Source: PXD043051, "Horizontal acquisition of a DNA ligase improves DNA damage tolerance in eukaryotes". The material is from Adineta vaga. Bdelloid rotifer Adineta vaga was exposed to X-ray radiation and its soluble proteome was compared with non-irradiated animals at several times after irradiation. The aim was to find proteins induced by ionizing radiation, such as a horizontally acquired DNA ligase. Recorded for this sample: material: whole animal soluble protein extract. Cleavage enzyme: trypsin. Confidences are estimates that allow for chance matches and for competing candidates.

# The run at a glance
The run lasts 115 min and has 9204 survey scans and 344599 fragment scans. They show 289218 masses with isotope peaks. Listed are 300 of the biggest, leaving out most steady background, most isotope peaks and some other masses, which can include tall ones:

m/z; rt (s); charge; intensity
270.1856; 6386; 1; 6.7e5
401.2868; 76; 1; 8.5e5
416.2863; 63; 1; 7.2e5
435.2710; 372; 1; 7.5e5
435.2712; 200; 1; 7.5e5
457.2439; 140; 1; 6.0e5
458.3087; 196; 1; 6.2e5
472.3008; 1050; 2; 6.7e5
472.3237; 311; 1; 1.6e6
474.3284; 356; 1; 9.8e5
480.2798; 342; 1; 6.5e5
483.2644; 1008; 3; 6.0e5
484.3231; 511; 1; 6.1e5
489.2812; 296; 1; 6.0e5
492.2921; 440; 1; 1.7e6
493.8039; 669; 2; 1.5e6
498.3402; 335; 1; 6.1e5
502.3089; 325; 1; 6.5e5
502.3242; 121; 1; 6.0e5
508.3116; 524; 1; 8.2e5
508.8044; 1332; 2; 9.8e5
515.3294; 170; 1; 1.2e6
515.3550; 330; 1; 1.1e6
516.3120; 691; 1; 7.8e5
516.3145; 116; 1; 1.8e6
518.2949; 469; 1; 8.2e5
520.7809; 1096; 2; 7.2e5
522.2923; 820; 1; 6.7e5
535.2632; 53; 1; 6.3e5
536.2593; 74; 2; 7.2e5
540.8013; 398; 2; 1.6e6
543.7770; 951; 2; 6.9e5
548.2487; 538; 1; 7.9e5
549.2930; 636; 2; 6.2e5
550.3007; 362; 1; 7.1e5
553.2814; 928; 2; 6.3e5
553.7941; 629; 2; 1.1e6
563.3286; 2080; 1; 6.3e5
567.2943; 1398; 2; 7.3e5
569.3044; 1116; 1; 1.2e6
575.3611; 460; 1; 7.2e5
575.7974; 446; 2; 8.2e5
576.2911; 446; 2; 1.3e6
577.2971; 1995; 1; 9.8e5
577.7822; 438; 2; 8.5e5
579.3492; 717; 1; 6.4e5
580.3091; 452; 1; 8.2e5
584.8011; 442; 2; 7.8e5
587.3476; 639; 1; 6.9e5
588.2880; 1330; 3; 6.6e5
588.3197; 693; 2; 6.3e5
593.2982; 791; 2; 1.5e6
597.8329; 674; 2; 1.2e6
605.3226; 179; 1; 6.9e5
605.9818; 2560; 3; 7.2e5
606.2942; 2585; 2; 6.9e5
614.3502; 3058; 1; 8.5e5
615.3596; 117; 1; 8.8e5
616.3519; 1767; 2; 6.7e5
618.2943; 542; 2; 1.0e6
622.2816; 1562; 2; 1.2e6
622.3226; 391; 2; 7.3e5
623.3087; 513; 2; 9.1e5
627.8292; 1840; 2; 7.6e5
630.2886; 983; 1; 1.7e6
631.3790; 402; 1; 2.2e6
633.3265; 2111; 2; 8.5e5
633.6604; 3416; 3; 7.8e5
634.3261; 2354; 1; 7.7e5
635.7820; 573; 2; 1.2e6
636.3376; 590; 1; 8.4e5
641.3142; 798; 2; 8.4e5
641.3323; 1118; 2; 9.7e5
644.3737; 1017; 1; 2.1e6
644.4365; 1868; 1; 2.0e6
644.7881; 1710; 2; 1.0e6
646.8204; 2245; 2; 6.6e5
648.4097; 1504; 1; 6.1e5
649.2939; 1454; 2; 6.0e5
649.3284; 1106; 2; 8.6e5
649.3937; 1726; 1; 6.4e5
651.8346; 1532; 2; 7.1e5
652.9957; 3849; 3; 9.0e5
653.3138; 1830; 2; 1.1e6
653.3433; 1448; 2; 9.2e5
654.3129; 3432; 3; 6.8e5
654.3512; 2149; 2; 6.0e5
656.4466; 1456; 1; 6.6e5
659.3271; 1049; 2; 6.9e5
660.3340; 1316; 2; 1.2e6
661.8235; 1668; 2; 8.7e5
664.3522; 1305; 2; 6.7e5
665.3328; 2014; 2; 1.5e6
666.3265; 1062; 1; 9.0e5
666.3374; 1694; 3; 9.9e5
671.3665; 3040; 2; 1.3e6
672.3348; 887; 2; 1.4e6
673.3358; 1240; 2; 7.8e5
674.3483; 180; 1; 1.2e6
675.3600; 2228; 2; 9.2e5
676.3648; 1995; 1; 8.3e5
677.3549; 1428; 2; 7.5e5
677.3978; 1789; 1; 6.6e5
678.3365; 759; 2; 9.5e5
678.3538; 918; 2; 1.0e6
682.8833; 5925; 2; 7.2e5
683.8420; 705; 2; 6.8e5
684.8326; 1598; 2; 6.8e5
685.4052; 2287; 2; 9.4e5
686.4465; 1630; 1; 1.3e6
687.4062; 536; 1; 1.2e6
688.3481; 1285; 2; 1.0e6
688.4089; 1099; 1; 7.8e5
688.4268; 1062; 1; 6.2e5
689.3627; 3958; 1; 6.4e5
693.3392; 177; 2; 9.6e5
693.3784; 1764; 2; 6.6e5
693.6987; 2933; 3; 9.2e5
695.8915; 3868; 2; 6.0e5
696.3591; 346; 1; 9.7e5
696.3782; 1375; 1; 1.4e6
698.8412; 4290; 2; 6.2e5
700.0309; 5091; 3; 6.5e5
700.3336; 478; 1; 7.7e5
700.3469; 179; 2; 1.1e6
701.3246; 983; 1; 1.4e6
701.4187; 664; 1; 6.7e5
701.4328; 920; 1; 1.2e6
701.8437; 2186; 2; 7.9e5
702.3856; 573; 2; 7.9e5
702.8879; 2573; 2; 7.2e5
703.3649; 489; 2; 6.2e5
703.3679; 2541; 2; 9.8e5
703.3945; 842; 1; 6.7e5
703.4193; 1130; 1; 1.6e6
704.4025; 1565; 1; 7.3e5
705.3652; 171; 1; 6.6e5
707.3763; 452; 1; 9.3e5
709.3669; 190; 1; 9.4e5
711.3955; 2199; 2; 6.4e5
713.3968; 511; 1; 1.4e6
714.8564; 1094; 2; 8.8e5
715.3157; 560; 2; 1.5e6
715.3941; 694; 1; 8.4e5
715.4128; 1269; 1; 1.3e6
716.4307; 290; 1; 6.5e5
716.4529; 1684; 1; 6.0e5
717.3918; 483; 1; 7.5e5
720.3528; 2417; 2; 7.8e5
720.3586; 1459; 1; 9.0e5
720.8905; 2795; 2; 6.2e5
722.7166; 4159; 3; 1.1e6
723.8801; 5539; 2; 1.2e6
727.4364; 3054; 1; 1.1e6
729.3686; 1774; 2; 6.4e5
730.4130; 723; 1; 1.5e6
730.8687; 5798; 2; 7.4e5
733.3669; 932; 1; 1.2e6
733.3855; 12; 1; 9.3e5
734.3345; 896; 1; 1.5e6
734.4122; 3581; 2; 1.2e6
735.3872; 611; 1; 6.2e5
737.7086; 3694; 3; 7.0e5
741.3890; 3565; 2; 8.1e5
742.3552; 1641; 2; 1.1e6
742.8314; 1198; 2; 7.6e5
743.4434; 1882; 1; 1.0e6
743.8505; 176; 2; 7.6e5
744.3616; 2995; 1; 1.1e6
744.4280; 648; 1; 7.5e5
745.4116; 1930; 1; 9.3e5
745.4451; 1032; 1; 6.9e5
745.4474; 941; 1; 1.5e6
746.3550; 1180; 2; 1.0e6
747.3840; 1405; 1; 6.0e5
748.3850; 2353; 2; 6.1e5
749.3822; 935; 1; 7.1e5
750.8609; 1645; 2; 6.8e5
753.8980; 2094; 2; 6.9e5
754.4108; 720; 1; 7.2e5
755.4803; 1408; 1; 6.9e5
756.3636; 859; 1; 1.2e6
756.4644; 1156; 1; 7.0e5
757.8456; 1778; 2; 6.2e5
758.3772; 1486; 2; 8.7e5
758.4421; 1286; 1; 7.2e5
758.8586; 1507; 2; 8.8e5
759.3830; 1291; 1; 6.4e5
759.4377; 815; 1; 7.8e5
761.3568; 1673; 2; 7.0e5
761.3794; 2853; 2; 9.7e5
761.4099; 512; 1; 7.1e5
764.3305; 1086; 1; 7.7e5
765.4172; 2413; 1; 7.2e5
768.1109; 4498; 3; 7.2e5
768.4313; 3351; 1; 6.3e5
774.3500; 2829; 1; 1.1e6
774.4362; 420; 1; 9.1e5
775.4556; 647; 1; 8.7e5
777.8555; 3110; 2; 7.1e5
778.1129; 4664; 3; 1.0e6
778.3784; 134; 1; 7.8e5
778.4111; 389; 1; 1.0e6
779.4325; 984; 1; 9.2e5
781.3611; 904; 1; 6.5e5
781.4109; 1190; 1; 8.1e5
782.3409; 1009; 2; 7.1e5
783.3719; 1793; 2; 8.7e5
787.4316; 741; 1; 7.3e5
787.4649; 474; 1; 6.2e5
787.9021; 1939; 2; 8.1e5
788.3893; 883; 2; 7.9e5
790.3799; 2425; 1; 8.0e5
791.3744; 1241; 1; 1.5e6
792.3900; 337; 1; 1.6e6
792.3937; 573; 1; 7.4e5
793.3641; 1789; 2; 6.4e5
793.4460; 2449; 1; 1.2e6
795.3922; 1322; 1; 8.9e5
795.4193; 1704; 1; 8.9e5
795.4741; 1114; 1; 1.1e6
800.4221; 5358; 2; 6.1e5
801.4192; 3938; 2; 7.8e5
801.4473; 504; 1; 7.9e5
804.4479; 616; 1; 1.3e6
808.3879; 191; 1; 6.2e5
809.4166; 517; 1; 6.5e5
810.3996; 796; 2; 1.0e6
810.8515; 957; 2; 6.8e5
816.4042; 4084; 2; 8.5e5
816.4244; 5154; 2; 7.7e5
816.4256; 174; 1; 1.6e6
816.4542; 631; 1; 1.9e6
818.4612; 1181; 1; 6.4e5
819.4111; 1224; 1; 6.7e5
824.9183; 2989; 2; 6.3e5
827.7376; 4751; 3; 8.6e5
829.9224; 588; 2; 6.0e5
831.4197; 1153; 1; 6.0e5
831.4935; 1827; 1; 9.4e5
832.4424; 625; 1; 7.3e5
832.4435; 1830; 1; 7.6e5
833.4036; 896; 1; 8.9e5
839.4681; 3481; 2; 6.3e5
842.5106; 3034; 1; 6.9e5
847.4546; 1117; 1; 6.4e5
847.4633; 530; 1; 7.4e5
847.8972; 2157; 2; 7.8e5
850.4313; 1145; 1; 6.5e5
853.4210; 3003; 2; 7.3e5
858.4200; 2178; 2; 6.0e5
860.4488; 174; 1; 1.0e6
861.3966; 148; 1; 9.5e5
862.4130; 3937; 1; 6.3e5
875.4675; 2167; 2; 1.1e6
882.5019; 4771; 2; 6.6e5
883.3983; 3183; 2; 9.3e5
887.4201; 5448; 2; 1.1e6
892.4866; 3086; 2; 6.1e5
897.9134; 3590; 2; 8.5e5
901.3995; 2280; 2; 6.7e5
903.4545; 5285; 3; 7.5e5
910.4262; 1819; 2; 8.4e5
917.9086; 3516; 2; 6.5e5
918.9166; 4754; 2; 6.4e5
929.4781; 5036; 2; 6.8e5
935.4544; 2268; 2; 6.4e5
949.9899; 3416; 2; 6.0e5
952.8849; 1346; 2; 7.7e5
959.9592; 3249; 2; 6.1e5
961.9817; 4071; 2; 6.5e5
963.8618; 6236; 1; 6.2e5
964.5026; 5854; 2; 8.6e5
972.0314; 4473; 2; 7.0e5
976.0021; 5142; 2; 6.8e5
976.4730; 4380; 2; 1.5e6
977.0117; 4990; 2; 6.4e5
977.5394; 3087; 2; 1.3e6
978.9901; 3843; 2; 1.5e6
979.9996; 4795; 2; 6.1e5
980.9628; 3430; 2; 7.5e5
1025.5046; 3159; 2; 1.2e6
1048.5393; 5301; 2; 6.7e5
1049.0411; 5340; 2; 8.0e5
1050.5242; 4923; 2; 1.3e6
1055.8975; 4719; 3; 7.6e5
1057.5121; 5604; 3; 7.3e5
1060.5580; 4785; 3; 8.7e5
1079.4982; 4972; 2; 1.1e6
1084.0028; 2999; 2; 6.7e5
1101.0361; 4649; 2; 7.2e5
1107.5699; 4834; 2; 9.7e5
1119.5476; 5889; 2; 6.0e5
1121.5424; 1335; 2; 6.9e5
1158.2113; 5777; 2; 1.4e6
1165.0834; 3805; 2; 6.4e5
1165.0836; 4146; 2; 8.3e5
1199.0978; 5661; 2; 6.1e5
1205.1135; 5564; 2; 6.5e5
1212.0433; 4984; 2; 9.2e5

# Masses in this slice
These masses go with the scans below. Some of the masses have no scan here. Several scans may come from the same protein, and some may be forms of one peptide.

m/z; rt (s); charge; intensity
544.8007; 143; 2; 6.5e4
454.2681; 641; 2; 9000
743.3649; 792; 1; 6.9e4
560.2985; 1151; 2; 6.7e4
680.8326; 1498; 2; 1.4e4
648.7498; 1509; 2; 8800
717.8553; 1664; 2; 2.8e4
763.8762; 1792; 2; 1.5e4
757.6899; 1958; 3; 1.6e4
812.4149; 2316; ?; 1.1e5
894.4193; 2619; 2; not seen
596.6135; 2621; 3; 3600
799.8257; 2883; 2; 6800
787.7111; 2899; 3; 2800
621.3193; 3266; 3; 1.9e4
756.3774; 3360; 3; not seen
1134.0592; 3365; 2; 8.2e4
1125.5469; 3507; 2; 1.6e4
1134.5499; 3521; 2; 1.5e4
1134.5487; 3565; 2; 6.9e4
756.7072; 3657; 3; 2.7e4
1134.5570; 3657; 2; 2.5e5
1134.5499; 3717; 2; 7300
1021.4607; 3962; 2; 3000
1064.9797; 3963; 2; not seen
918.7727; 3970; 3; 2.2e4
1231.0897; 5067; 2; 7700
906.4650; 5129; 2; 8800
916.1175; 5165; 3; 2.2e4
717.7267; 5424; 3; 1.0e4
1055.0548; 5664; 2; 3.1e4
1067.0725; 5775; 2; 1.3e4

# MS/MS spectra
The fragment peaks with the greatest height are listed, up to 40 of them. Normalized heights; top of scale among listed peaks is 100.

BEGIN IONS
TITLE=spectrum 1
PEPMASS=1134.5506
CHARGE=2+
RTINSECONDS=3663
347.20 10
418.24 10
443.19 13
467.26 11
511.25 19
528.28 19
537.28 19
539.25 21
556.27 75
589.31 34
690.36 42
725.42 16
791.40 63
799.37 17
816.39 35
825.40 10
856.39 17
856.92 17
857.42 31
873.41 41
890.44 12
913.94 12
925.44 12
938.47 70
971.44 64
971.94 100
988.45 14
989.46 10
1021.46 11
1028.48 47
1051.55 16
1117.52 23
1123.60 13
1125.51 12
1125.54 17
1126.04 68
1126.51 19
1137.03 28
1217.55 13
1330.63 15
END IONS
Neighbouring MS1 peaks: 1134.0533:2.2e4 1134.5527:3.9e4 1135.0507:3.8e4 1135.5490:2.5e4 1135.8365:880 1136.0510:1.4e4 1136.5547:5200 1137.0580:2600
Interpretation: VINDNPYGN[Deamidated]GTAIFTTNGATAR, probability 0.90
Peak identities: y19++ iso1 (971.94), b5 (556.27), y9 (938.47), precursor-NH3++ (1126.04), y19++ (971.44), y8 (791.40), y20++ (1028.48), y7 (690.36), b8 (873.41), b7 (816.39), y6 (589.31), y17++ iso1 (857.42), b5-NH3 (539.25), a5 (528.28), b7-NH3 (799.37), y17++ (856.92), precursor-H2O++ (1125.54), b8-NH3 (856.39), y10 (1051.55), b13 (1330.63), b9 (988.45), b12 (1217.55), y18++ (913.94), y4 (418.24), y3 (347.20)

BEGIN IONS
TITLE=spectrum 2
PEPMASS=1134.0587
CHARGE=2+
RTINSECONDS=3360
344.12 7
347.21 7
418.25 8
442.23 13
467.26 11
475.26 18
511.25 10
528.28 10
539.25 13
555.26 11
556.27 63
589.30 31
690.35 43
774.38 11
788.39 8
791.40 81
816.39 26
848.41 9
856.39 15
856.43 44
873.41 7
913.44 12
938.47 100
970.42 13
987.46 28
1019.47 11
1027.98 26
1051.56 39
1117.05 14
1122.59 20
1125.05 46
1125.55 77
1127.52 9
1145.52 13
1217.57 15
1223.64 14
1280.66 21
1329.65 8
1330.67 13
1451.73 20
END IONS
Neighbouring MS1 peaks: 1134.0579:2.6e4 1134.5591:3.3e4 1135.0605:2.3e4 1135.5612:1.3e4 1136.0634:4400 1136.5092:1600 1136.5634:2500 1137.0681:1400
Compared with scan 1, the neutral mass is about 0.98 Da lighter. Recurring here: scan 1's b8, y3, y4, y6, y7, y8, y9 and y10. Moved by the same mass, divided by the ion's charge: scan 1's b9 to 987.46, b13 to 1329.65, y17++ to 856.43, y18++ to 913.44, y20++ to 1027.98.
Interpretation: VINDNPYGNGTAIFTTNGATAR, probability 0.99
Peak identities: y9 (938.47), y8 (791.40), precursor-NH3++ (1125.55), b5 (556.27), precursor-H2O++ (1125.05), y17++ (856.43), y7 (690.35), y10 (1051.56), y6 (589.30), b9 (987.46), y20++ (1027.98), b7 (816.39), y13 (1280.66), y15 (1451.73), y11 (1122.59), y5 (475.26), b8-NH3 (856.39), y12 (1223.64), b11 (1145.52), b5-NH3 (539.25), b9-NH3 (970.42), b4 (442.23), y18++ (913.44), y8-NH3 (774.38), y20-NH3++ (1019.47), a5 (528.28), b11-H2O (1127.52), y4 (418.25), b13 (1329.65), a7 (788.39), NDN internal (344.12), y3 (347.21), b8 (873.41)

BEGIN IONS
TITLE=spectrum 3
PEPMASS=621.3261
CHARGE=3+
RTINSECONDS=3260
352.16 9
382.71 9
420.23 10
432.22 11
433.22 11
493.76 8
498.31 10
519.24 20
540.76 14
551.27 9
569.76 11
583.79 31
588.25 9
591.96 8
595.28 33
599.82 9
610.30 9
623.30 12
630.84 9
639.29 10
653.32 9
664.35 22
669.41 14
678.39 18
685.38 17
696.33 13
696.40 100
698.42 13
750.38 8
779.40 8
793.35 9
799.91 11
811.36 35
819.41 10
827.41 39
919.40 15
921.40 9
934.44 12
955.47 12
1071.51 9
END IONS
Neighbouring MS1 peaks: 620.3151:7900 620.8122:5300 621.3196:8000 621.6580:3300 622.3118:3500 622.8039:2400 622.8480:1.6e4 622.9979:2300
Interpretation: IIRDPTPNQYMC[Carbamidomethyl]LIK, probability 0.90
Peak identities: b6 (696.40), y6 (827.41), y9++ (583.79), y5 (664.35), b6-H2O (678.39), y7 (955.47), b4 (498.31), b10++ (599.82)

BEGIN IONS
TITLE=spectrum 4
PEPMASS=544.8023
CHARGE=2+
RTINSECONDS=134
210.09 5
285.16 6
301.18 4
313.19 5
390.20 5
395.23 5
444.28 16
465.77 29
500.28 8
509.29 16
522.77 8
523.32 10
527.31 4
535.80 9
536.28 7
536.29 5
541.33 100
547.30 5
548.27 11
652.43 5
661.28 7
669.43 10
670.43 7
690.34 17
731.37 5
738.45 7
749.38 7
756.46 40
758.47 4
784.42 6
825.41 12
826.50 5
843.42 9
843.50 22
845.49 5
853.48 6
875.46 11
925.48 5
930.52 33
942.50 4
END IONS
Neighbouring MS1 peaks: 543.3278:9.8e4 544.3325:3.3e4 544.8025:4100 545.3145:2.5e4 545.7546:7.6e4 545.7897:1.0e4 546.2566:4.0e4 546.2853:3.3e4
Interpretation: ASSSSKPPTVK, probability 0.99
Peak identities: y5 (541.33), y7 (756.46), y9 (930.52), y9++ (465.77), y8 (843.50), y4 (444.28), y10++ (509.29), b9-H2O (825.41), b6 (548.27), y6 (669.43), y5-H2O (523.32), b9 (843.42), precursor-H2O++ (535.80), y10-H2O++ (500.28), y7-H2O (738.45), SKP internal (313.19), precursor-NH3++ (536.29), SSSK internal (390.20), b10 (942.50)

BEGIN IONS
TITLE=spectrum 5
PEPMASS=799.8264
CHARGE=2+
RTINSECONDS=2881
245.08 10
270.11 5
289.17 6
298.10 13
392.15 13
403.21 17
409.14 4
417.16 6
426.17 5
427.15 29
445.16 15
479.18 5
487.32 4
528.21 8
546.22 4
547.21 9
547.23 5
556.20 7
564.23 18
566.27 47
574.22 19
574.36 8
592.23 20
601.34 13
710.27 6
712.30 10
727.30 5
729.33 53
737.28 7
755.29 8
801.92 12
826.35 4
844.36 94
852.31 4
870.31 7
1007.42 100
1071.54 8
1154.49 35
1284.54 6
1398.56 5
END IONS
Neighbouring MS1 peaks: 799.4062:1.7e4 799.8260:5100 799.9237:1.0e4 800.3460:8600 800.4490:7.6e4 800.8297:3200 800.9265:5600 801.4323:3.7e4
Interpretation: EADEFYDYYNNR, probability 0.99
Peak identities: y7 (1007.42), y6 (844.36), y5 (729.33), y4 (566.27), y8 (1154.49), b4-H2O (427.15), b5 (592.23), b5-H2O (574.22), a5 (564.23), y3 (403.21), b4 (445.16), b3-H2O (298.10), DEF internal (392.15), y5-NH3 (712.30), DE internal (245.08), b6 (755.29), DYYN internal (556.20), b7 (870.31), b6-H2O (737.28), a4 (417.16), y2 (289.17), y10 (1398.56), FYD internal (426.17), b7-H2O (852.31), y6-H2O (826.35)

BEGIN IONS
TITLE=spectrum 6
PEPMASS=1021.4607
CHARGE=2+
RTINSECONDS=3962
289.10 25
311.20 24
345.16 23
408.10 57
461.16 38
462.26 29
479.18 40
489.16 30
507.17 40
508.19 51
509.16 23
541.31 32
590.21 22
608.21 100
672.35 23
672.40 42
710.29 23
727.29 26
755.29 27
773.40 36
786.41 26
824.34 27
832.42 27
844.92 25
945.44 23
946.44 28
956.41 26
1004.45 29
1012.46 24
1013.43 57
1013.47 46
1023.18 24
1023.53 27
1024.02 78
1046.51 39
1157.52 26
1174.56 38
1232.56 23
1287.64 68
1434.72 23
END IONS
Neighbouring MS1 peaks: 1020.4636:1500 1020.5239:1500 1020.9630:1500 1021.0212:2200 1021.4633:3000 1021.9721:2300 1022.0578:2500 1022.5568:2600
Interpretation: C[Carbamidomethyl]C[Carbamidomethyl]SVTFLQTGDTMHSVAK, probability 0.99
Peak identities: b5 (608.21), y12 (1287.64), b3 (408.10), a4 (479.18), b4 (507.17), y10 (1046.51), y11 (1174.56), y7 (773.40), y5 (541.31), b4-H2O (489.16), b6 (755.29), a6 (727.29), y11-NH3 (1157.52), precursor-H2O++ (1012.46), y6 (672.35), y9 (945.44), y13 (1434.72), b5-H2O (590.21)

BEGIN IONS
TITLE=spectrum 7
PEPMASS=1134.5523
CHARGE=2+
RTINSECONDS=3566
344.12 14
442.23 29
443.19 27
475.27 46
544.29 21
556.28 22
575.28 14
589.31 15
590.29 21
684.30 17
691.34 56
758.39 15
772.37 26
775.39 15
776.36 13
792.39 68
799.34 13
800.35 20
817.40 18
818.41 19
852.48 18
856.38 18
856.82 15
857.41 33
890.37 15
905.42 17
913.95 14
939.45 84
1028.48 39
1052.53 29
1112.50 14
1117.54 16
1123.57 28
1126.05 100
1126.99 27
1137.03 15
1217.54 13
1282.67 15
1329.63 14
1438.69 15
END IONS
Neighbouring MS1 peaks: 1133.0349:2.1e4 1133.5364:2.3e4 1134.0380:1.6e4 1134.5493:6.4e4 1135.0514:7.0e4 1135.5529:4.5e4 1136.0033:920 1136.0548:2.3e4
Same precursor as scan 1, but 2 min earlier. A modification may sit on another residue here, which would move the fragments between the two sites. The peaks in common include that scan's b5, y18++ and y20++.
Interpretation: VINDNPYGNGTAIFTTN[Deamidated]GATAR, probability 0.90
Peak identities: precursor-NH3++ (1126.05), y9 (939.45), y8 (792.39), y7 (691.34), y5 (475.27), y20++ (1028.48), b4 (442.23), y10 (1052.53), y11 (1123.57), b5 (556.28), y6 (590.29), b8-NH3 (856.38), y18-NH3++ (905.42), b13 (1329.63), y18++ (913.95), NDN internal (344.12)

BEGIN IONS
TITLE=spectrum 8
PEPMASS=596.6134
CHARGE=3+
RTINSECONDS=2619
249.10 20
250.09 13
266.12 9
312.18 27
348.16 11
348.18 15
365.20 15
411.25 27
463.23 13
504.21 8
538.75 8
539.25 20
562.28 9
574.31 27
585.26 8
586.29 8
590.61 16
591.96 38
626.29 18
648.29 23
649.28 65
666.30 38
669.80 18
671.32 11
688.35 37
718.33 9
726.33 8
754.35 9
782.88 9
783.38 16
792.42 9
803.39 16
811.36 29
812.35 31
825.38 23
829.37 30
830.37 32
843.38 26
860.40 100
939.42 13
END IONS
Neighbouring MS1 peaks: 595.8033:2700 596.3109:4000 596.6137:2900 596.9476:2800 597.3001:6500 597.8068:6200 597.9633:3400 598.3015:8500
Interpretation: QHVWDYVGDNYVHR, probability 0.99
Peak identities: y7 (860.40), b5-NH3 (649.28), b5 (666.30), y5 (688.35), b6 iso1 (830.37), b6-NH3 (812.35), b6 (829.37), b6-H2O (811.36), y3 (411.25), y4 (574.31), y2 (312.18), y7-NH3 (843.38), b5-H2O (648.29), b2-NH3 (249.10), precursor-H2O+++ (590.61), y6 (803.39), b3 (365.20), b3-NH3 (348.16), y5-NH3 (671.32), b2 (266.12)

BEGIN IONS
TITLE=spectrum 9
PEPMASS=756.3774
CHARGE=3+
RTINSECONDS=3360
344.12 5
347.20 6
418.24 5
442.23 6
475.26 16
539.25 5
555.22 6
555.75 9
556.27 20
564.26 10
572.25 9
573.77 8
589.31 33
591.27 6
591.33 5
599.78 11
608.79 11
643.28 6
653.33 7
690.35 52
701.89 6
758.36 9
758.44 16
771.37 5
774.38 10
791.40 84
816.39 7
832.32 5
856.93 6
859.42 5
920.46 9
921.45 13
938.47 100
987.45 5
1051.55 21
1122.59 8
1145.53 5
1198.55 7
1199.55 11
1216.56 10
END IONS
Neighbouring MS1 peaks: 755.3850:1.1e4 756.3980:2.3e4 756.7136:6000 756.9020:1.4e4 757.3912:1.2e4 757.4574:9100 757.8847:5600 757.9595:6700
Same neutral mass as scan 2, at another charge and at about the same time. The peaks in common include that scan's y4, y5, y6, y7, y8, y9, y10 and y11.
Interpretation: VINDNPYGNGTAIFTTNGATAR, probability 0.99
Peak identities: y9 (938.47), y8 (791.40), y7 (690.35), y6 (589.31), y10 (1051.55), b5 (556.27), y5 (475.26), y9-NH3 (921.45), b12 (1216.56), y8-NH3 (774.38), y9-H2O (920.46), y11 (1122.59), b6 (653.33), b12-H2O (1198.55), b7 (816.39), y3 (347.20), b4 (442.23), b5-NH3 (539.25), NDN internal (344.12), y4 (418.24), b9 (987.45), b11 (1145.53)

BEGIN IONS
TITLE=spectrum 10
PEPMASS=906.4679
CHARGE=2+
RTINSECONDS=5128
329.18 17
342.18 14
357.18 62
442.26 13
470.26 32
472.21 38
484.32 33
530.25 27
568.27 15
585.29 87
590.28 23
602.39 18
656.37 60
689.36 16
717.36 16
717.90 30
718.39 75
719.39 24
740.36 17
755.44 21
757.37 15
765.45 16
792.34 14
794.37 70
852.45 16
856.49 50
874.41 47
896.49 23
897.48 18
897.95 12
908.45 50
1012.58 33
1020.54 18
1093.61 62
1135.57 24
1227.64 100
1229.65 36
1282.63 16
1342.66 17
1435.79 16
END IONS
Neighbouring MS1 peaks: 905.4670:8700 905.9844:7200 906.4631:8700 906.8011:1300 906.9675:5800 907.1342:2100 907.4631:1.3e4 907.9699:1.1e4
Interpretation: LDQLDPSFMYTQIIK, probability 0.35; or LNELDPSFMYTQILK, probability 0.20; or LDQLDPSFMYTQLIK, probability 0.15; or LDQLDPSFMYTQILK, probability 0.15
Peak identities for the first candidate: y10 (1227.64), b5 (585.29), b3 (357.18), DQLD internal (472.21), b4 (470.26), y12-H2O++ (719.39), y7 (896.49), y5 (602.39), a3 (329.18), y11 (1342.66), y6 (765.45), a4 (442.26), precursor-NH3++ (897.95)

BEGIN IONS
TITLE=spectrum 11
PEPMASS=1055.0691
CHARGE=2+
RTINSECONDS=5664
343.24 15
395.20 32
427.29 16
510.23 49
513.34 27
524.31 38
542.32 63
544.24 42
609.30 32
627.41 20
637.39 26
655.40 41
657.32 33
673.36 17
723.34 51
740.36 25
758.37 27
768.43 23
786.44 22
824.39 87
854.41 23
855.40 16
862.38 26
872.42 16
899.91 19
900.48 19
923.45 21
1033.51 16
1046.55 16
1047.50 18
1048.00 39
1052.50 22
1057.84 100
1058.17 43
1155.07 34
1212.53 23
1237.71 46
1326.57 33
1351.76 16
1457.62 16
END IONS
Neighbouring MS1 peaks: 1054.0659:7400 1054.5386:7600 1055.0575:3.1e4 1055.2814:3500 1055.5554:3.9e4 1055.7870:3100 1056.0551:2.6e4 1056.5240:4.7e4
Interpretation: DWIELTNPATNEVIGLVPK, probability 0.90
Peak identities: y12 (1237.71), b4 (544.24), b5 (657.32), y5 (513.34), b6 (758.37), b6-H2O (740.36), b7-H2O (854.41), b7 (872.42), y13 (1351.76), precursor-NH3++ (1046.55), y3 (343.24)

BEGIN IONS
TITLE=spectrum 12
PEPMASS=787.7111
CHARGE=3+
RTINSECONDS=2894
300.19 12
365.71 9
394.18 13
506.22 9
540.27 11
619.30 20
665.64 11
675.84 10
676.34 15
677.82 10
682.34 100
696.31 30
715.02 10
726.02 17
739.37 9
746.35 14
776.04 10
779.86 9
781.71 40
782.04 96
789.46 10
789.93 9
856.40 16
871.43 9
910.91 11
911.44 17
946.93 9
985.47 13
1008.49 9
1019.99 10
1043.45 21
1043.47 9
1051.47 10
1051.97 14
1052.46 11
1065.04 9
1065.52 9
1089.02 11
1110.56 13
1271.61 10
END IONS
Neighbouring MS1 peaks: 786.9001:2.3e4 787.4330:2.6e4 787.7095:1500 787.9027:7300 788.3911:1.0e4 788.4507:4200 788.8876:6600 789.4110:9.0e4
Interpretation: QGHAFGHFELTQHTYTMDLK, probability 0.90
Peak identities: precursor-NH3+++ (782.04), precursor-H2O+++ (781.71), y10++ (619.30), y18+++ (726.02), b18++ iso1 (1051.97), b4 (394.18), y17++ (1019.99), y11++ (675.84), b18++ (1051.47), y7 (871.43), y8 (1008.49), b9++ (506.22)

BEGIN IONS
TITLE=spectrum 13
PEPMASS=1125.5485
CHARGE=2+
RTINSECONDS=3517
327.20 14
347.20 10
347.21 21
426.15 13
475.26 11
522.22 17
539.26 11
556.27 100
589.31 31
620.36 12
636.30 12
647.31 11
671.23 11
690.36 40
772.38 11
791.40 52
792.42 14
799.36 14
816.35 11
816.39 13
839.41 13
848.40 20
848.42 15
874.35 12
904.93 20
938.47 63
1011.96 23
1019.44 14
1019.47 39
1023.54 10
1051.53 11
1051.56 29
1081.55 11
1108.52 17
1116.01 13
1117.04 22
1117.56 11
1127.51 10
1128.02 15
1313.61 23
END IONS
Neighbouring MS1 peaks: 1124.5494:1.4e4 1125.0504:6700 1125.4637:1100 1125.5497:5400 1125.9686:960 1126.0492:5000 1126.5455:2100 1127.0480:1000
Interpretation: unidentified

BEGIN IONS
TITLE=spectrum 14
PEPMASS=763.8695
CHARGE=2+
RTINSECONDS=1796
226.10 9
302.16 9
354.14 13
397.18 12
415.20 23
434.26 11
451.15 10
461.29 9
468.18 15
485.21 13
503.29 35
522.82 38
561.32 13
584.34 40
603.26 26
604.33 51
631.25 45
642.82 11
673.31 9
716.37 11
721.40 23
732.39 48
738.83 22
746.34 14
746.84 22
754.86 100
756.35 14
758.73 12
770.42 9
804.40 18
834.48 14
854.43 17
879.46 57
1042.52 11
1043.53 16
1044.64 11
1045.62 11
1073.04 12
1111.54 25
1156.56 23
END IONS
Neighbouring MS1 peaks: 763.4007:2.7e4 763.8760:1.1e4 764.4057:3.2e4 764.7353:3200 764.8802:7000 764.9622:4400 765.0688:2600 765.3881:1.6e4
Interpretation: QNQNYFQTEVQK, probability 0.99
Peak identities: precursor-H2O++ (754.86), y7 (879.46), y5 (604.33), y6 (732.39), b5-NH3 (631.25), y4 (503.29), y9 (1156.56), b4-NH3 (468.18), b3-NH3 (354.14), b4 (485.21), y10++ (642.82), y8 (1042.52)
Probably co-isolated: RYIQENEQADPLIHPPDKK, 3+, precursor 764.40. Ions: b4 (561.32), y5 (584.34), y6 (721.40), b6 (804.40)

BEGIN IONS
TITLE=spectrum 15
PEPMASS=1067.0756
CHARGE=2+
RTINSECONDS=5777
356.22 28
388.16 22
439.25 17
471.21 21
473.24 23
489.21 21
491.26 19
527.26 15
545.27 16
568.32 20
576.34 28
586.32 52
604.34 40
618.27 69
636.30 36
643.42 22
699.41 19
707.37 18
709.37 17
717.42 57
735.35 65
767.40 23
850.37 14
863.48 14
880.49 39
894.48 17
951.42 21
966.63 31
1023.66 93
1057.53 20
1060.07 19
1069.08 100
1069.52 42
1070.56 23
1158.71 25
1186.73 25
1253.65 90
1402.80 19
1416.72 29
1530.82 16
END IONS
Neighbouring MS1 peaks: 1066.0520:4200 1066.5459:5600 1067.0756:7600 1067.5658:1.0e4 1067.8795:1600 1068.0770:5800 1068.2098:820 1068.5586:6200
Interpretation: ELITFIYPVYNSIEYLR, probability 0.90
Peak identities: y10 (1253.65), b6 (717.42), b5-H2O (586.32), b5 (604.34), b7 (880.49), y11 (1416.72), b3 (356.22), a5 (576.34), y8 (1057.53), b6-H2O (699.41), b4-H2O (439.25), y7 (894.48)

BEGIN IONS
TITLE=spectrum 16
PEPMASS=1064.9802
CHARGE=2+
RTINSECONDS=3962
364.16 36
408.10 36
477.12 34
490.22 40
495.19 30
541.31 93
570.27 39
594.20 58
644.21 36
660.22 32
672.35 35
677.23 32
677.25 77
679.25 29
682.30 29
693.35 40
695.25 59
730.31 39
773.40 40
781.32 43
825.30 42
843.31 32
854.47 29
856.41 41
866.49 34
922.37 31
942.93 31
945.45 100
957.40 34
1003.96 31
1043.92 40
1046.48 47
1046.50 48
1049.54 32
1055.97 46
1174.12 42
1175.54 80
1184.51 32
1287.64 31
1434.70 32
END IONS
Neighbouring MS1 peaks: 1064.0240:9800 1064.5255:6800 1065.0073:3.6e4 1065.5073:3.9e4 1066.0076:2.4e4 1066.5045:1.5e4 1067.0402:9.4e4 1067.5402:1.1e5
Relative to scan 6, this peptide measures about 87.04 Da heavier. The peaks in common include that scan's y5, y6, y7, y9, y12 and y13. Moved by the same mass: that scan's b4 to 594.20 (b5 here), b5 to 695.25 (b6 here).
Interpretation: SC[Carbamidomethyl]C[Carbamidomethyl]SVTFLQTGDTMHSVAK, probability 0.99
Peak identities: y9 (945.45), y5 (541.31), b6-H2O (677.25), b6 (695.25), b5 (594.20), y10 (1046.48), precursor-H2O++ (1055.97), y7 (773.40), b3 (408.10), y6 (672.35), b4-H2O (477.12), y13 (1434.70), b10 (1184.51), y12 (1287.64)

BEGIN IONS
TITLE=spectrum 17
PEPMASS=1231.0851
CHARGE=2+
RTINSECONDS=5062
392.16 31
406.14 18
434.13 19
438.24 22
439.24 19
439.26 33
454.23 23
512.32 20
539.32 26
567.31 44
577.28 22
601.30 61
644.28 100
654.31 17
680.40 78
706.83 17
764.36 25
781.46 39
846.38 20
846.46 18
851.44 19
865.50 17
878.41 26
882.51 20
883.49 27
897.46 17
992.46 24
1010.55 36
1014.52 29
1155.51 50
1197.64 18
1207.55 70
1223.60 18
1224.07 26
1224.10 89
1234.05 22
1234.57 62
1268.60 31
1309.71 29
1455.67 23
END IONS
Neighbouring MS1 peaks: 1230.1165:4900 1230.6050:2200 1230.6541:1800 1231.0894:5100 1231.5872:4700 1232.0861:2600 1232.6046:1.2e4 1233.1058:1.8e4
Interpretation: EGSC[Carbamidomethyl]PIPGLTELPPC[Carbamidomethyl]YIC[Carbamidomethyl]LER, probability 0.60
Peak identities: b6 (644.28), y9 (1207.55), y17++ (1014.52), y4 (577.28), b4 (434.13)

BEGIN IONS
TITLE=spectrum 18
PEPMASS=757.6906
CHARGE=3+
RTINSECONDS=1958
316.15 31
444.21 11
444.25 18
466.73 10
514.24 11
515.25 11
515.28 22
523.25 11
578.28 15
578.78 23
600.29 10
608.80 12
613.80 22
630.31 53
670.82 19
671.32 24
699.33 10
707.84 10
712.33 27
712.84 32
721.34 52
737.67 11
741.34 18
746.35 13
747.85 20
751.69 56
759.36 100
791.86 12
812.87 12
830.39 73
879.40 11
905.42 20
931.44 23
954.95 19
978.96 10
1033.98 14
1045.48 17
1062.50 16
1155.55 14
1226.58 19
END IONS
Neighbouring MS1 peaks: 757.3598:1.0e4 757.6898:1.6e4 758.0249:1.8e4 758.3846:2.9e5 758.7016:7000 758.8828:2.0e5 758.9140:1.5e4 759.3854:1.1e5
Interpretation: no reliable match

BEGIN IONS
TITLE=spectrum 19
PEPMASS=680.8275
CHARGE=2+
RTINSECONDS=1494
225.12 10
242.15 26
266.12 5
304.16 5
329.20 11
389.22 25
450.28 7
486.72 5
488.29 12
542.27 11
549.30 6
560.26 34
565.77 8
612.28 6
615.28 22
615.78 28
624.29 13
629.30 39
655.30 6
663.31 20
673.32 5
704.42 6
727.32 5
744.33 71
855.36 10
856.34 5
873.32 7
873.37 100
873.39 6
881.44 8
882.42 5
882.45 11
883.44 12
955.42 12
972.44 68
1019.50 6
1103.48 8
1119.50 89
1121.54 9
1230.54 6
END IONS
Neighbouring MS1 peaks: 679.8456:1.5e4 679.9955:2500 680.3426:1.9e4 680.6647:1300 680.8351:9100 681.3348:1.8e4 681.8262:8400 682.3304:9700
Interpretation: LQFVEDSTHER, probability 0.99
Peak identities: y7 (873.37), y9 (1119.50), y6 (744.33), y8 (972.44), y5 (629.30), y9++ (560.26), y10-NH3++ (615.78), b2 (242.15), b3 (389.22), y10-H2O++ (615.28), y10++ (624.29), b4 (488.29), y8-NH3 (955.42), y4 (542.27), y7-H2O (855.36), b2-NH3 (225.12), y5-NH3 (612.28), y10-NH3 (1230.54), y7-NH3 (856.34), y2 (304.16), y8++ (486.72)

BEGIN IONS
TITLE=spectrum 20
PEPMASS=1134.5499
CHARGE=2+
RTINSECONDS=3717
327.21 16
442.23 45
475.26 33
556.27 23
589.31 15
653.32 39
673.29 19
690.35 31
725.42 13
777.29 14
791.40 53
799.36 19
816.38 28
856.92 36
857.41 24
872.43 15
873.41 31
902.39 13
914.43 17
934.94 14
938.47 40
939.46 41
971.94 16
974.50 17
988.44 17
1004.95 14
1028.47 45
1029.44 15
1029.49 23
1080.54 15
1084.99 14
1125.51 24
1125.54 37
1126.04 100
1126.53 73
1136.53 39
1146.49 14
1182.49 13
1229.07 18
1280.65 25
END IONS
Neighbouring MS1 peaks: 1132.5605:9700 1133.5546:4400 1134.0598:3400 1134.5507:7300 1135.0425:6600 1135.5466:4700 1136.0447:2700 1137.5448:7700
Same precursor as scan 1. Shared peaks include scan 1's b8, b9, y6, y7, y8, y9, y17++ and y20++.
Interpretation: VINDNPYGN[Deamidated]GTAIFTTNGATAR, probability 0.98
Peak identities: precursor-NH3++ (1126.04), y8 (791.40), y20++ (1028.47), b4 (442.23), y9 (938.47), b6 (653.32), precursor-H2O++ (1125.54), y17++ (856.92), y5 (475.26), b8 (873.41), y7 (690.35), b7 (816.38), y13 (1280.65), b5 (556.27), b7-NH3 (799.36), b9 (988.44), b3 (327.21), y6 (589.31), y21++ (1084.99), b11 (1146.49)

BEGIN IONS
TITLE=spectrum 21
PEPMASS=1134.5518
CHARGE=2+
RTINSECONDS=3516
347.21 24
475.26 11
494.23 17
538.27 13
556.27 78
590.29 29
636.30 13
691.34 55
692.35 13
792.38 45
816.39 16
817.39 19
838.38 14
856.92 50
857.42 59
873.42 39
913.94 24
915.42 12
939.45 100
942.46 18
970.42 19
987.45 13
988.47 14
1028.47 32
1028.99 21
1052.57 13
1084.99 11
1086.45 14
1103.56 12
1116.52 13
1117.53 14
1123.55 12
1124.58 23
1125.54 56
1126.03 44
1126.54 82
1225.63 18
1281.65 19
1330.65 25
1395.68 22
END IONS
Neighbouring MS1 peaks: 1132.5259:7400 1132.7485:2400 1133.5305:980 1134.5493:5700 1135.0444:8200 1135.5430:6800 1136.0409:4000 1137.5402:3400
The same precursor as scan 7. The peaks in common include scan 7's b5, y5, y6, y7, y8, y9, y18++ and y20++.
Interpretation: VINDNPYGNGTAIFTTN[Deamidated]GATAR, probability 0.98
Peak identities: y9 (939.45), b5 (556.27), y17++ iso1 (857.42), precursor-H2O++ (1125.54), y7 (691.34), y17++ (856.92), y8 (792.38), precursor-NH3++ (1126.03), b8 (873.42), y20++ (1028.47), y6 (590.29), y18++ (913.94), y3 (347.21), y14 (1395.68), b9-NH3 (970.42), y13 (1281.65), b7 (816.39), b6-NH3 (636.30), b9 (987.45), b5-H2O (538.27), y5 (475.26)

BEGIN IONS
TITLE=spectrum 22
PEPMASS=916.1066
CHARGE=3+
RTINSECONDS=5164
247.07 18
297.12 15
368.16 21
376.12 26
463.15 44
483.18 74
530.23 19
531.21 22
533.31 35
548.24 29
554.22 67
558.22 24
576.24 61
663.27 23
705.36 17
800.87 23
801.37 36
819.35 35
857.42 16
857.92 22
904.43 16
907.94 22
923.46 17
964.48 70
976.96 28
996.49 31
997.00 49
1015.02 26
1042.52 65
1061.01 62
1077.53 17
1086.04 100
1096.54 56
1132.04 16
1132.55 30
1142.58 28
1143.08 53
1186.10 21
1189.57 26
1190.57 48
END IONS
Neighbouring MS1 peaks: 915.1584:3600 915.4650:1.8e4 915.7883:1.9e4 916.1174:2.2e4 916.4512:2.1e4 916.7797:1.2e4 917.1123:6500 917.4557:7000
Interpretation: MDESLSGVLTILC[Carbamidomethyl]NHSFHGDC[Carbamidomethyl]LIK, probability 0.90
Peak identities: y19++ (1086.04), y16++ (964.48), y18++ (1042.52), b5 (576.24), y20++ iso1 (1143.08), b4 (463.15), y13++ iso1 (801.37), b8 (819.35), y4 (533.31), a5 (548.24), y20++ (1142.58), b3 (376.12), b5-H2O (558.22), b6 (663.27), y13++ (800.87), y14++ iso1 (857.92), y15++ (907.94), y21++ (1186.10), b2 (247.07), y19-NH3++ (1077.53), y6 (705.36), y14++ (857.42)

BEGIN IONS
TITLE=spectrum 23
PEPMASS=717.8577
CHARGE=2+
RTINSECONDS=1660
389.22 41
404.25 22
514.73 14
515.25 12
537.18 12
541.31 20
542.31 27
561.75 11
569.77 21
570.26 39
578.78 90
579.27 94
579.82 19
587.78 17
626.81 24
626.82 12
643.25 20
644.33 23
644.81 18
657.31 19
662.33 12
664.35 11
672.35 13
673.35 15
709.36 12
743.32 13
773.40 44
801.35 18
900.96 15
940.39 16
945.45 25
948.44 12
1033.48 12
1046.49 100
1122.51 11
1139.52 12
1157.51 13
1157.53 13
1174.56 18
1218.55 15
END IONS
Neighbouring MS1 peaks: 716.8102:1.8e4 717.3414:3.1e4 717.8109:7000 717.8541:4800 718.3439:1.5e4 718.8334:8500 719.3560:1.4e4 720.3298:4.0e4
Relative to scan 6, this peptide measures about 607.21 Da lighter. The peaks in common include scan 6's y5, y6, y7, y9, y10 and y11.
Interpretation: FLQTGDTMHSVAK, probability 0.99
Peak identities: y10 (1046.49), y11-NH3++ (579.27), y11-H2O++ (578.78), y7 (773.40), b3 (389.22), y9 (945.45), y12++ (644.33), y4 (404.25), y5 (541.31), y11 (1174.56), b12++ (644.81), y11++ (587.78), y6 (672.35), y11-NH3 (1157.53), b6 (662.33)

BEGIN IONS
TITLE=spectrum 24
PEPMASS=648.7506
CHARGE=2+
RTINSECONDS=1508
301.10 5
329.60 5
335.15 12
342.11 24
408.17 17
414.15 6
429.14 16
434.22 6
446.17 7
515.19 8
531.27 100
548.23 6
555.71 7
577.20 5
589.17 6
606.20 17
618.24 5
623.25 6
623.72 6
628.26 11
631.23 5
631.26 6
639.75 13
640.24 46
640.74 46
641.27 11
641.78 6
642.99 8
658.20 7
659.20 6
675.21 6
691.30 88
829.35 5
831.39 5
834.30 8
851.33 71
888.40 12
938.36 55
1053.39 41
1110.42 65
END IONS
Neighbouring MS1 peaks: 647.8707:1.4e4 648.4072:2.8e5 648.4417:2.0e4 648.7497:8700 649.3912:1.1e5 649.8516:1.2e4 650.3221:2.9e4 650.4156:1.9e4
Interpretation: WGDSC[Carbamidomethyl]C[Carbamidomethyl]PVC[Carbamidomethyl]R, probability 0.99
Peak identities: y4 (531.27), y5 (691.30), y6 (851.33), y9 (1110.42), y7 (938.36), precursor-NH3++ iso1 (640.74), precursor-NH3++ (640.24), y8 (1053.39), b5 (606.20), precursor-H2O++ (639.75), y2 (335.15), y6-NH3 (834.30), b4 (446.17), y9++ (555.71), y3 (434.22)

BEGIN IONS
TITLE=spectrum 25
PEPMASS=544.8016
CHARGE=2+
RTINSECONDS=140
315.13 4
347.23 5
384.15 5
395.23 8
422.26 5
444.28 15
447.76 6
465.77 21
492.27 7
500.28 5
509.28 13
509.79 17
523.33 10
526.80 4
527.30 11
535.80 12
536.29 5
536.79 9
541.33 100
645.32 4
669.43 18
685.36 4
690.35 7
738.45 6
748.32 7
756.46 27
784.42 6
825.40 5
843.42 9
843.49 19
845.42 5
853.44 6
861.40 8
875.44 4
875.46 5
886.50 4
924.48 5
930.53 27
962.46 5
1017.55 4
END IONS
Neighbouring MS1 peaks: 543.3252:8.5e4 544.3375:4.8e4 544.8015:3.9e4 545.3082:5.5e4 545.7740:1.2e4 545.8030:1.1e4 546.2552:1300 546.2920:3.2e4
The same precursor as scan 4 and at about the same time. Recurring here: scan 4's y4, y5, y6, y7, y8, y9, y9++ and y10++.
Interpretation: ASSSSKPPTVK, probability 0.99
Peak identities: y5 (541.33), y9 (930.53), y7 (756.46), y9++ (465.77), y8 (843.49), y6 (669.43), y4 (444.28), y10++ (509.28), precursor-H2O++ (535.80), y5-H2O (523.33), b9 (843.42), y7-H2O (738.45), y8++ (422.26), b10-H2O (924.48), y3 (347.23), precursor-NH3++ (536.29), y10-H2O++ (500.28), b9-H2O (825.40), y10 (1017.55), b4-H2O (315.13), b7 (645.32)

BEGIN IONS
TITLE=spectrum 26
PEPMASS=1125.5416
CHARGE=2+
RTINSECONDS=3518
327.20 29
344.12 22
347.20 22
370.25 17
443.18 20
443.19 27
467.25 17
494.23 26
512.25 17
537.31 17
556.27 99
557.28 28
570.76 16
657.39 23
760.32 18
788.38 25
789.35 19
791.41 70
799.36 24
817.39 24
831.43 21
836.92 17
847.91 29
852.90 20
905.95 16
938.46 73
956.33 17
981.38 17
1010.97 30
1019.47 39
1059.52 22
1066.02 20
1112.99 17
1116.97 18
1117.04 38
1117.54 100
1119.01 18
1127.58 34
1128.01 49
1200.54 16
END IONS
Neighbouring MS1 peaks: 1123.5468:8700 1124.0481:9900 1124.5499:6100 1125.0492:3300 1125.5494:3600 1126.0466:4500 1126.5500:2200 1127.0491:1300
Interpretation: VINDNPYGN[Ammonia-loss]GTAIFTTNGATAR, probability 0.35
Peak identities: b5 (556.27), y9 (938.46), y8 (791.41), y20++ (1019.47), precursor-NH3++ (1117.04), y20-NH3++ (1010.97), b3 (327.20), y17++ (847.91), b7-NH3 (799.36), y3 (347.20), NDN internal (344.12)

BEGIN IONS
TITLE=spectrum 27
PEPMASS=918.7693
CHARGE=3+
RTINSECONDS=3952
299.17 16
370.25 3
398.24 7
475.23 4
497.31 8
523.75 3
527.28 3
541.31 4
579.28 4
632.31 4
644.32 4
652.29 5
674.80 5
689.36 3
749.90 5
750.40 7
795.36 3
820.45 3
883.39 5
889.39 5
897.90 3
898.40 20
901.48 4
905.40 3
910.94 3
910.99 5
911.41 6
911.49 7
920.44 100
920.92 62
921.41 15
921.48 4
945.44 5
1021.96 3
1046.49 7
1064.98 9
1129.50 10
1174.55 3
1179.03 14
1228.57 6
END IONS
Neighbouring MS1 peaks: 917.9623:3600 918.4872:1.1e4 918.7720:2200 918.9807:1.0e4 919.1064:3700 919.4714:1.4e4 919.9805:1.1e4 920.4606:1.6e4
Compared with scan 16, this peptide measures about 625.34 Da heavier. Shared peaks include scan 16's y5, y9 and y10.
Interpretation: GLQVVESC[Carbamidomethyl]C[Carbamidomethyl]SVTFLQTGDTMHSVAK, probability 0.90
Peak identities: b3 (299.17), y21++ (1179.03), y20++ (1129.50), y19++ (1064.98), b5 (497.31), b4 (398.24), y10 (1046.49), y22++ (1228.57), y9 (945.44), y5 (541.31), y12++ (644.32), y10++ (523.75), a4 (370.25), y11 (1174.55)

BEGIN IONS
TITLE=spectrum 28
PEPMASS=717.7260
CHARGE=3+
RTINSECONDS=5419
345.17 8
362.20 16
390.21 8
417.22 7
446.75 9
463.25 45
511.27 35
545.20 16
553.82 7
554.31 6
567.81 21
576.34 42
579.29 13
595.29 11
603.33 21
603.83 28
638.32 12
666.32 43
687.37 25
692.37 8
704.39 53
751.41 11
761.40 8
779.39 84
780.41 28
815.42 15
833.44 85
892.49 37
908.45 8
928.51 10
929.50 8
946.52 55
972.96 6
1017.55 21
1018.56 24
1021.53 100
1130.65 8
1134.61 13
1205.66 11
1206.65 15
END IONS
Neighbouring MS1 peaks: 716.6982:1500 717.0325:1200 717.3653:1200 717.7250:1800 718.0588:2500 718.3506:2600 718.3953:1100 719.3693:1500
Interpretation: not identified

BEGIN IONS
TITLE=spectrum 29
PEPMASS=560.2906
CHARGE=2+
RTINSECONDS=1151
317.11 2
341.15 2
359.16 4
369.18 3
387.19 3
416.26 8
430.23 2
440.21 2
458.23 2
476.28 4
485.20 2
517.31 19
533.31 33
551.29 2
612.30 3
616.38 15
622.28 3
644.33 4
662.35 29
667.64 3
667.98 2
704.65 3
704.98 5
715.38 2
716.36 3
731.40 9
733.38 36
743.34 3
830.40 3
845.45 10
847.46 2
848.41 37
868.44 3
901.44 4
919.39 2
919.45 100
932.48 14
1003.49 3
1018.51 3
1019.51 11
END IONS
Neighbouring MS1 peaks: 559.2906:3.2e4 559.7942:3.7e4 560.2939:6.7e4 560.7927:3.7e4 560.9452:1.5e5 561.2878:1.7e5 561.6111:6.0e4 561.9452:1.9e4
Interpretation: TVADAEGSTLR, probability 0.99
Peak identities: y9 (919.45), y8 (848.41), y7 (733.38), y5 (533.31), y6 (662.35), y4 (476.28), y9-H2O (901.44), y6-H2O (644.33), y10 (1018.51), b4 (387.19), y8-H2O (830.40), y7-NH3 (716.36), b4-H2O (369.18), y7-H2O (715.38), a5 (430.23), b5-H2O (440.21), b5 (458.23), precursor-H2O++ (551.29)

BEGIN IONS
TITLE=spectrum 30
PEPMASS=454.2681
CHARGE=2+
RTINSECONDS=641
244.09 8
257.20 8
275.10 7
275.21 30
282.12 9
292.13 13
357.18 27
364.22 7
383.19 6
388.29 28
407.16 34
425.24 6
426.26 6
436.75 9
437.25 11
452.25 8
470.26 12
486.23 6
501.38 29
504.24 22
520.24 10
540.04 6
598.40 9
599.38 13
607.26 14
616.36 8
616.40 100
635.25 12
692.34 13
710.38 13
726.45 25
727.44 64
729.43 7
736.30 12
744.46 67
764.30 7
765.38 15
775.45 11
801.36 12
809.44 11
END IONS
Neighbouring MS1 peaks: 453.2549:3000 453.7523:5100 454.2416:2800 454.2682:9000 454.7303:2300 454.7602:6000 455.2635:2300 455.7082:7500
Interpretation: YQDLIKK, probability 0.90
Peak identities: y5 (616.40), y6 (744.46), y6-NH3 (727.44), b3 (407.16), y2 (275.21), y4 (501.38), y3 (388.29), QDL internal (357.18), y6-H2O (726.45), y5-NH3 (599.38), b2 (292.13), QDLI internal (470.26), b4 (520.24), y5-H2O (598.40), y2-H2O (257.20), QD internal (244.09), b2-NH3 (275.10), y6-NH3++ (364.22)

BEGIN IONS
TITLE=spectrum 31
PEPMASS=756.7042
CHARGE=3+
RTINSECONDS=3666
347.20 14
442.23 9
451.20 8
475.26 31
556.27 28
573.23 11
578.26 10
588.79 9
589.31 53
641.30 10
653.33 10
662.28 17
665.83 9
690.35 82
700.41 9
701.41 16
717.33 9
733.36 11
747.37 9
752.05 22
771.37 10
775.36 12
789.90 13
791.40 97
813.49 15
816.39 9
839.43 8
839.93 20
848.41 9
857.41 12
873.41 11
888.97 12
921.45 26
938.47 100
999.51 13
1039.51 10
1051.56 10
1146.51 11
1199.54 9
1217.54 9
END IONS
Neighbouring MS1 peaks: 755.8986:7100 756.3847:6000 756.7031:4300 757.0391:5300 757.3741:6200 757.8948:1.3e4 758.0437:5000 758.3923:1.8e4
The same neutral mass as scan 7, in a different charge state, but 2 min later. A modification may sit on another residue here, which would move the fragments between the two sites. The peaks in common include scan 7's b4, b5 and y5.
Interpretation: VINDNPYGN[Deamidated]GTAIFTTNGATAR, probability 0.95
Peak identities: y9 (938.47), y8 (791.40), y7 (690.35), y6 (589.31), y5 (475.26), b5 (556.27), y9-NH3 (921.45), y3 (347.20), b11 (1146.51), b8 (873.41), b6 (653.33), y10 (1051.56), b12-H2O (1199.54), b7 (816.39), y17-NH3++ (848.41), b4 (442.23), b12 (1217.54)

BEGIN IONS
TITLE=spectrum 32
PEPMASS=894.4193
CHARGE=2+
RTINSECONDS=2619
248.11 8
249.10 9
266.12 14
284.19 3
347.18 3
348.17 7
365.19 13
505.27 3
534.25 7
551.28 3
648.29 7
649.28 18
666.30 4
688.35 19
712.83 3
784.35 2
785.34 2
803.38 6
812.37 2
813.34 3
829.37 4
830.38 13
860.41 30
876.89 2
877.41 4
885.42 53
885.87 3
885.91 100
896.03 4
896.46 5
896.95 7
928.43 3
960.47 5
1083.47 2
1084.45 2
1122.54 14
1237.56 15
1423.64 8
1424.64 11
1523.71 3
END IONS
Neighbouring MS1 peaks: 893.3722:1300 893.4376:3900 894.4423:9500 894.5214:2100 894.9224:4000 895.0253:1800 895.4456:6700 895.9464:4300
The same neutral mass as scan 8, at another charge and at about the same time. The peaks in common include that scan's b2, b3, b5, b6, y5, y6 and y7.
Interpretation: QHVWDYVGDNYVHR, probability 0.99
Peak identities: precursor-NH3++ (885.91), precursor-H2O++ (885.42), y7 (860.41), y5 (688.35), b5-NH3 (649.28), y10 (1237.56), b2 (266.12), y9 (1122.54), y13++ (830.38), b3 (365.19), y11 iso1 (1424.64), b2-NH3 (249.10), b2-H2O (248.11), y11 (1423.64), b5-H2O (648.29), b3-NH3 (348.17), b4-NH3 (534.25), y6 (803.38), b5 (666.30), b6 (829.37), b4 (551.28), b7 (928.43), b3-H2O (347.18), b9-NH3 (1083.47)

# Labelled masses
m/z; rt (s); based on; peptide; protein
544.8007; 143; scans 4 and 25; ASSSSKPPTVK; a variant or close relative of methylmalonate-semialdehyde dehydrogenase (CoA acylating) (A0A813N878)
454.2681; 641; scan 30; YQDLIKK; methylmalonate-semialdehyde dehydrogenase (CoA acylating) (A0A813N878)
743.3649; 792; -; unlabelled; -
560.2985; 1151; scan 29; TVADAEGSTLR; methylmalonate-semialdehyde dehydrogenase (CoA acylating) (A0A813N878)
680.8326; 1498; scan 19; LQFVEDSTHER; a variant or close relative of NAD(P)(+)--arginine ADP-ribosyltransferase (A0A815RUB8)
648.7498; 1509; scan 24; WGDSC[Carbamidomethyl]C[Carbamidomethyl]PVC[Carbamidomethyl]R; NAD(P)(+)--arginine ADP-ribosyltransferase (A0A815RUB8)
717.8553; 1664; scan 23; FLQTGDTMHSVAK; methylmalonate-semialdehyde dehydrogenase (CoA acylating) (A0A813N878)
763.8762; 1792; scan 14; QNQNYFQTEVQK; NAD(P)(+)--arginine ADP-ribosyltransferase (A0A815RUB8)
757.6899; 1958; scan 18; unlabelled; -
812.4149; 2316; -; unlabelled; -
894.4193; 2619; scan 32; QHVWDYVGDNYVHR; NAD(P)(+)--arginine ADP-ribosyltransferase (A0A815RUB8)
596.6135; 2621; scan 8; QHVWDYVGDNYVHR; NAD(P)(+)--arginine ADP-ribosyltransferase (A0A815RUB8)
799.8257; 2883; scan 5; EADEFYDYYNNR; NAD(P)(+)--arginine ADP-ribosyltransferase (A0A815RUB8)
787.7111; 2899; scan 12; QGHAFGHFELTQHTYTMDLK; NAD(P)(+)--arginine ADP-ribosyltransferase (A0A815RUB8)
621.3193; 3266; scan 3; IIRDPTPNQYMC[Carbamidomethyl]LIK; NAD(P)(+)--arginine ADP-ribosyltransferase (A0A815RUB8)
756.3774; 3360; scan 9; VINDNPYGNGTAIFTTNGATAR; a variant or close relative of methylmalonate-semialdehyde dehydrogenase (CoA acylating) (A0A813N878)
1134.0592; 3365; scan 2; VINDNPYGNGTAIFTTNGATAR; a variant or close relative of methylmalonate-semialdehyde dehydrogenase (CoA acylating) (A0A813N878)
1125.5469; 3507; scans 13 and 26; VINDNPYGN[Ammonia-loss]GTAIFTTNGATAR (only a guess); a variant or close relative of methylmalonate-semialdehyde dehydrogenase (CoA acylating) (A0A813N878), if the peptide is right
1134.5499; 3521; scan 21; VINDNPYGNGTAIFTTN[Deamidated]GATAR; a variant or close relative of methylmalonate-semialdehyde dehydrogenase (CoA acylating) (A0A813N878)
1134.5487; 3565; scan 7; VINDNPYGNGTAIFTTN[Deamidated]GATAR; a variant or close relative of methylmalonate-semialdehyde dehydrogenase (CoA acylating) (A0A813N878)
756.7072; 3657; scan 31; VINDNPYGN[Deamidated]GTAIFTTNGATAR; a variant or close relative of methylmalonate-semialdehyde dehydrogenase (CoA acylating) (A0A813N878)
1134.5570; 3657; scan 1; VINDNPYGN[Deamidated]GTAIFTTNGATAR; a variant or close relative of methylmalonate-semialdehyde dehydrogenase (CoA acylating) (A0A813N878)
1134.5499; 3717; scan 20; VINDNPYGN[Deamidated]GTAIFTTNGATAR; a variant or close relative of methylmalonate-semialdehyde dehydrogenase (CoA acylating) (A0A813N878)
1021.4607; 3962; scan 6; C[Carbamidomethyl]C[Carbamidomethyl]SVTFLQTGDTMHSVAK; methylmalonate-semialdehyde dehydrogenase (CoA acylating) (A0A813N878)
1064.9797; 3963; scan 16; SC[Carbamidomethyl]C[Carbamidomethyl]SVTFLQTGDTMHSVAK; methylmalonate-semialdehyde dehydrogenase (CoA acylating) (A0A813N878)
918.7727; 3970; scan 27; GLQVVESC[Carbamidomethyl]C[Carbamidomethyl]SVTFLQTGDTMHSVAK; methylmalonate-semialdehyde dehydrogenase (CoA acylating) (A0A813N878)
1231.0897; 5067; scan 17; EGSC[Carbamidomethyl]PIPGLTELPPC[Carbamidomethyl]YIC[Carbamidomethyl]LER (uncertain); NAD(P)(+)--arginine ADP-ribosyltransferase (A0A815RUB8), if the peptide is right
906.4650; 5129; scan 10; LDQLDPSFMYTQIIK (only a guess); NAD(P)(+)--arginine ADP-ribosyltransferase (A0A815RUB8), if the peptide is right
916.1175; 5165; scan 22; MDESLSGVLTILC[Carbamidomethyl]NHSFHGDC[Carbamidomethyl]LIK; NAD(P)(+)--arginine ADP-ribosyltransferase (A0A815RUB8)
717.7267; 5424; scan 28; unlabelled; -
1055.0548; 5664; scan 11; DWIELTNPATNEVIGLVPK; methylmalonate-semialdehyde dehydrogenase (CoA acylating) (A0A813N878)
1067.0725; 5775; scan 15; ELITFIYPVYNSIEYLR; NAD(P)(+)--arginine ADP-ribosyltransferase (A0A815RUB8)

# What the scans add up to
- Scans 1, 2, 4, 6, 7, 9, 11, 16, 20, 21, 23, 25, 27, 29, 30 and 31: 9 peptides of methylmalonate-semialdehyde dehydrogenase (CoA acylating) (EDS130_LOCUS1199, A0A813N878, Adineta ricciae) or of its close relatives. Scan 26 may belong here too.
- Scans 3, 5, 8, 12, 14, 15, 19, 22, 24 and 32: 9 peptides of NAD(P)(+)--arginine ADP-ribosyltransferase (JYZ213_LOCUS42402, A0A815RUB8, Adineta steineri) or of its close relatives. Scans 10 and 17 may belong here too.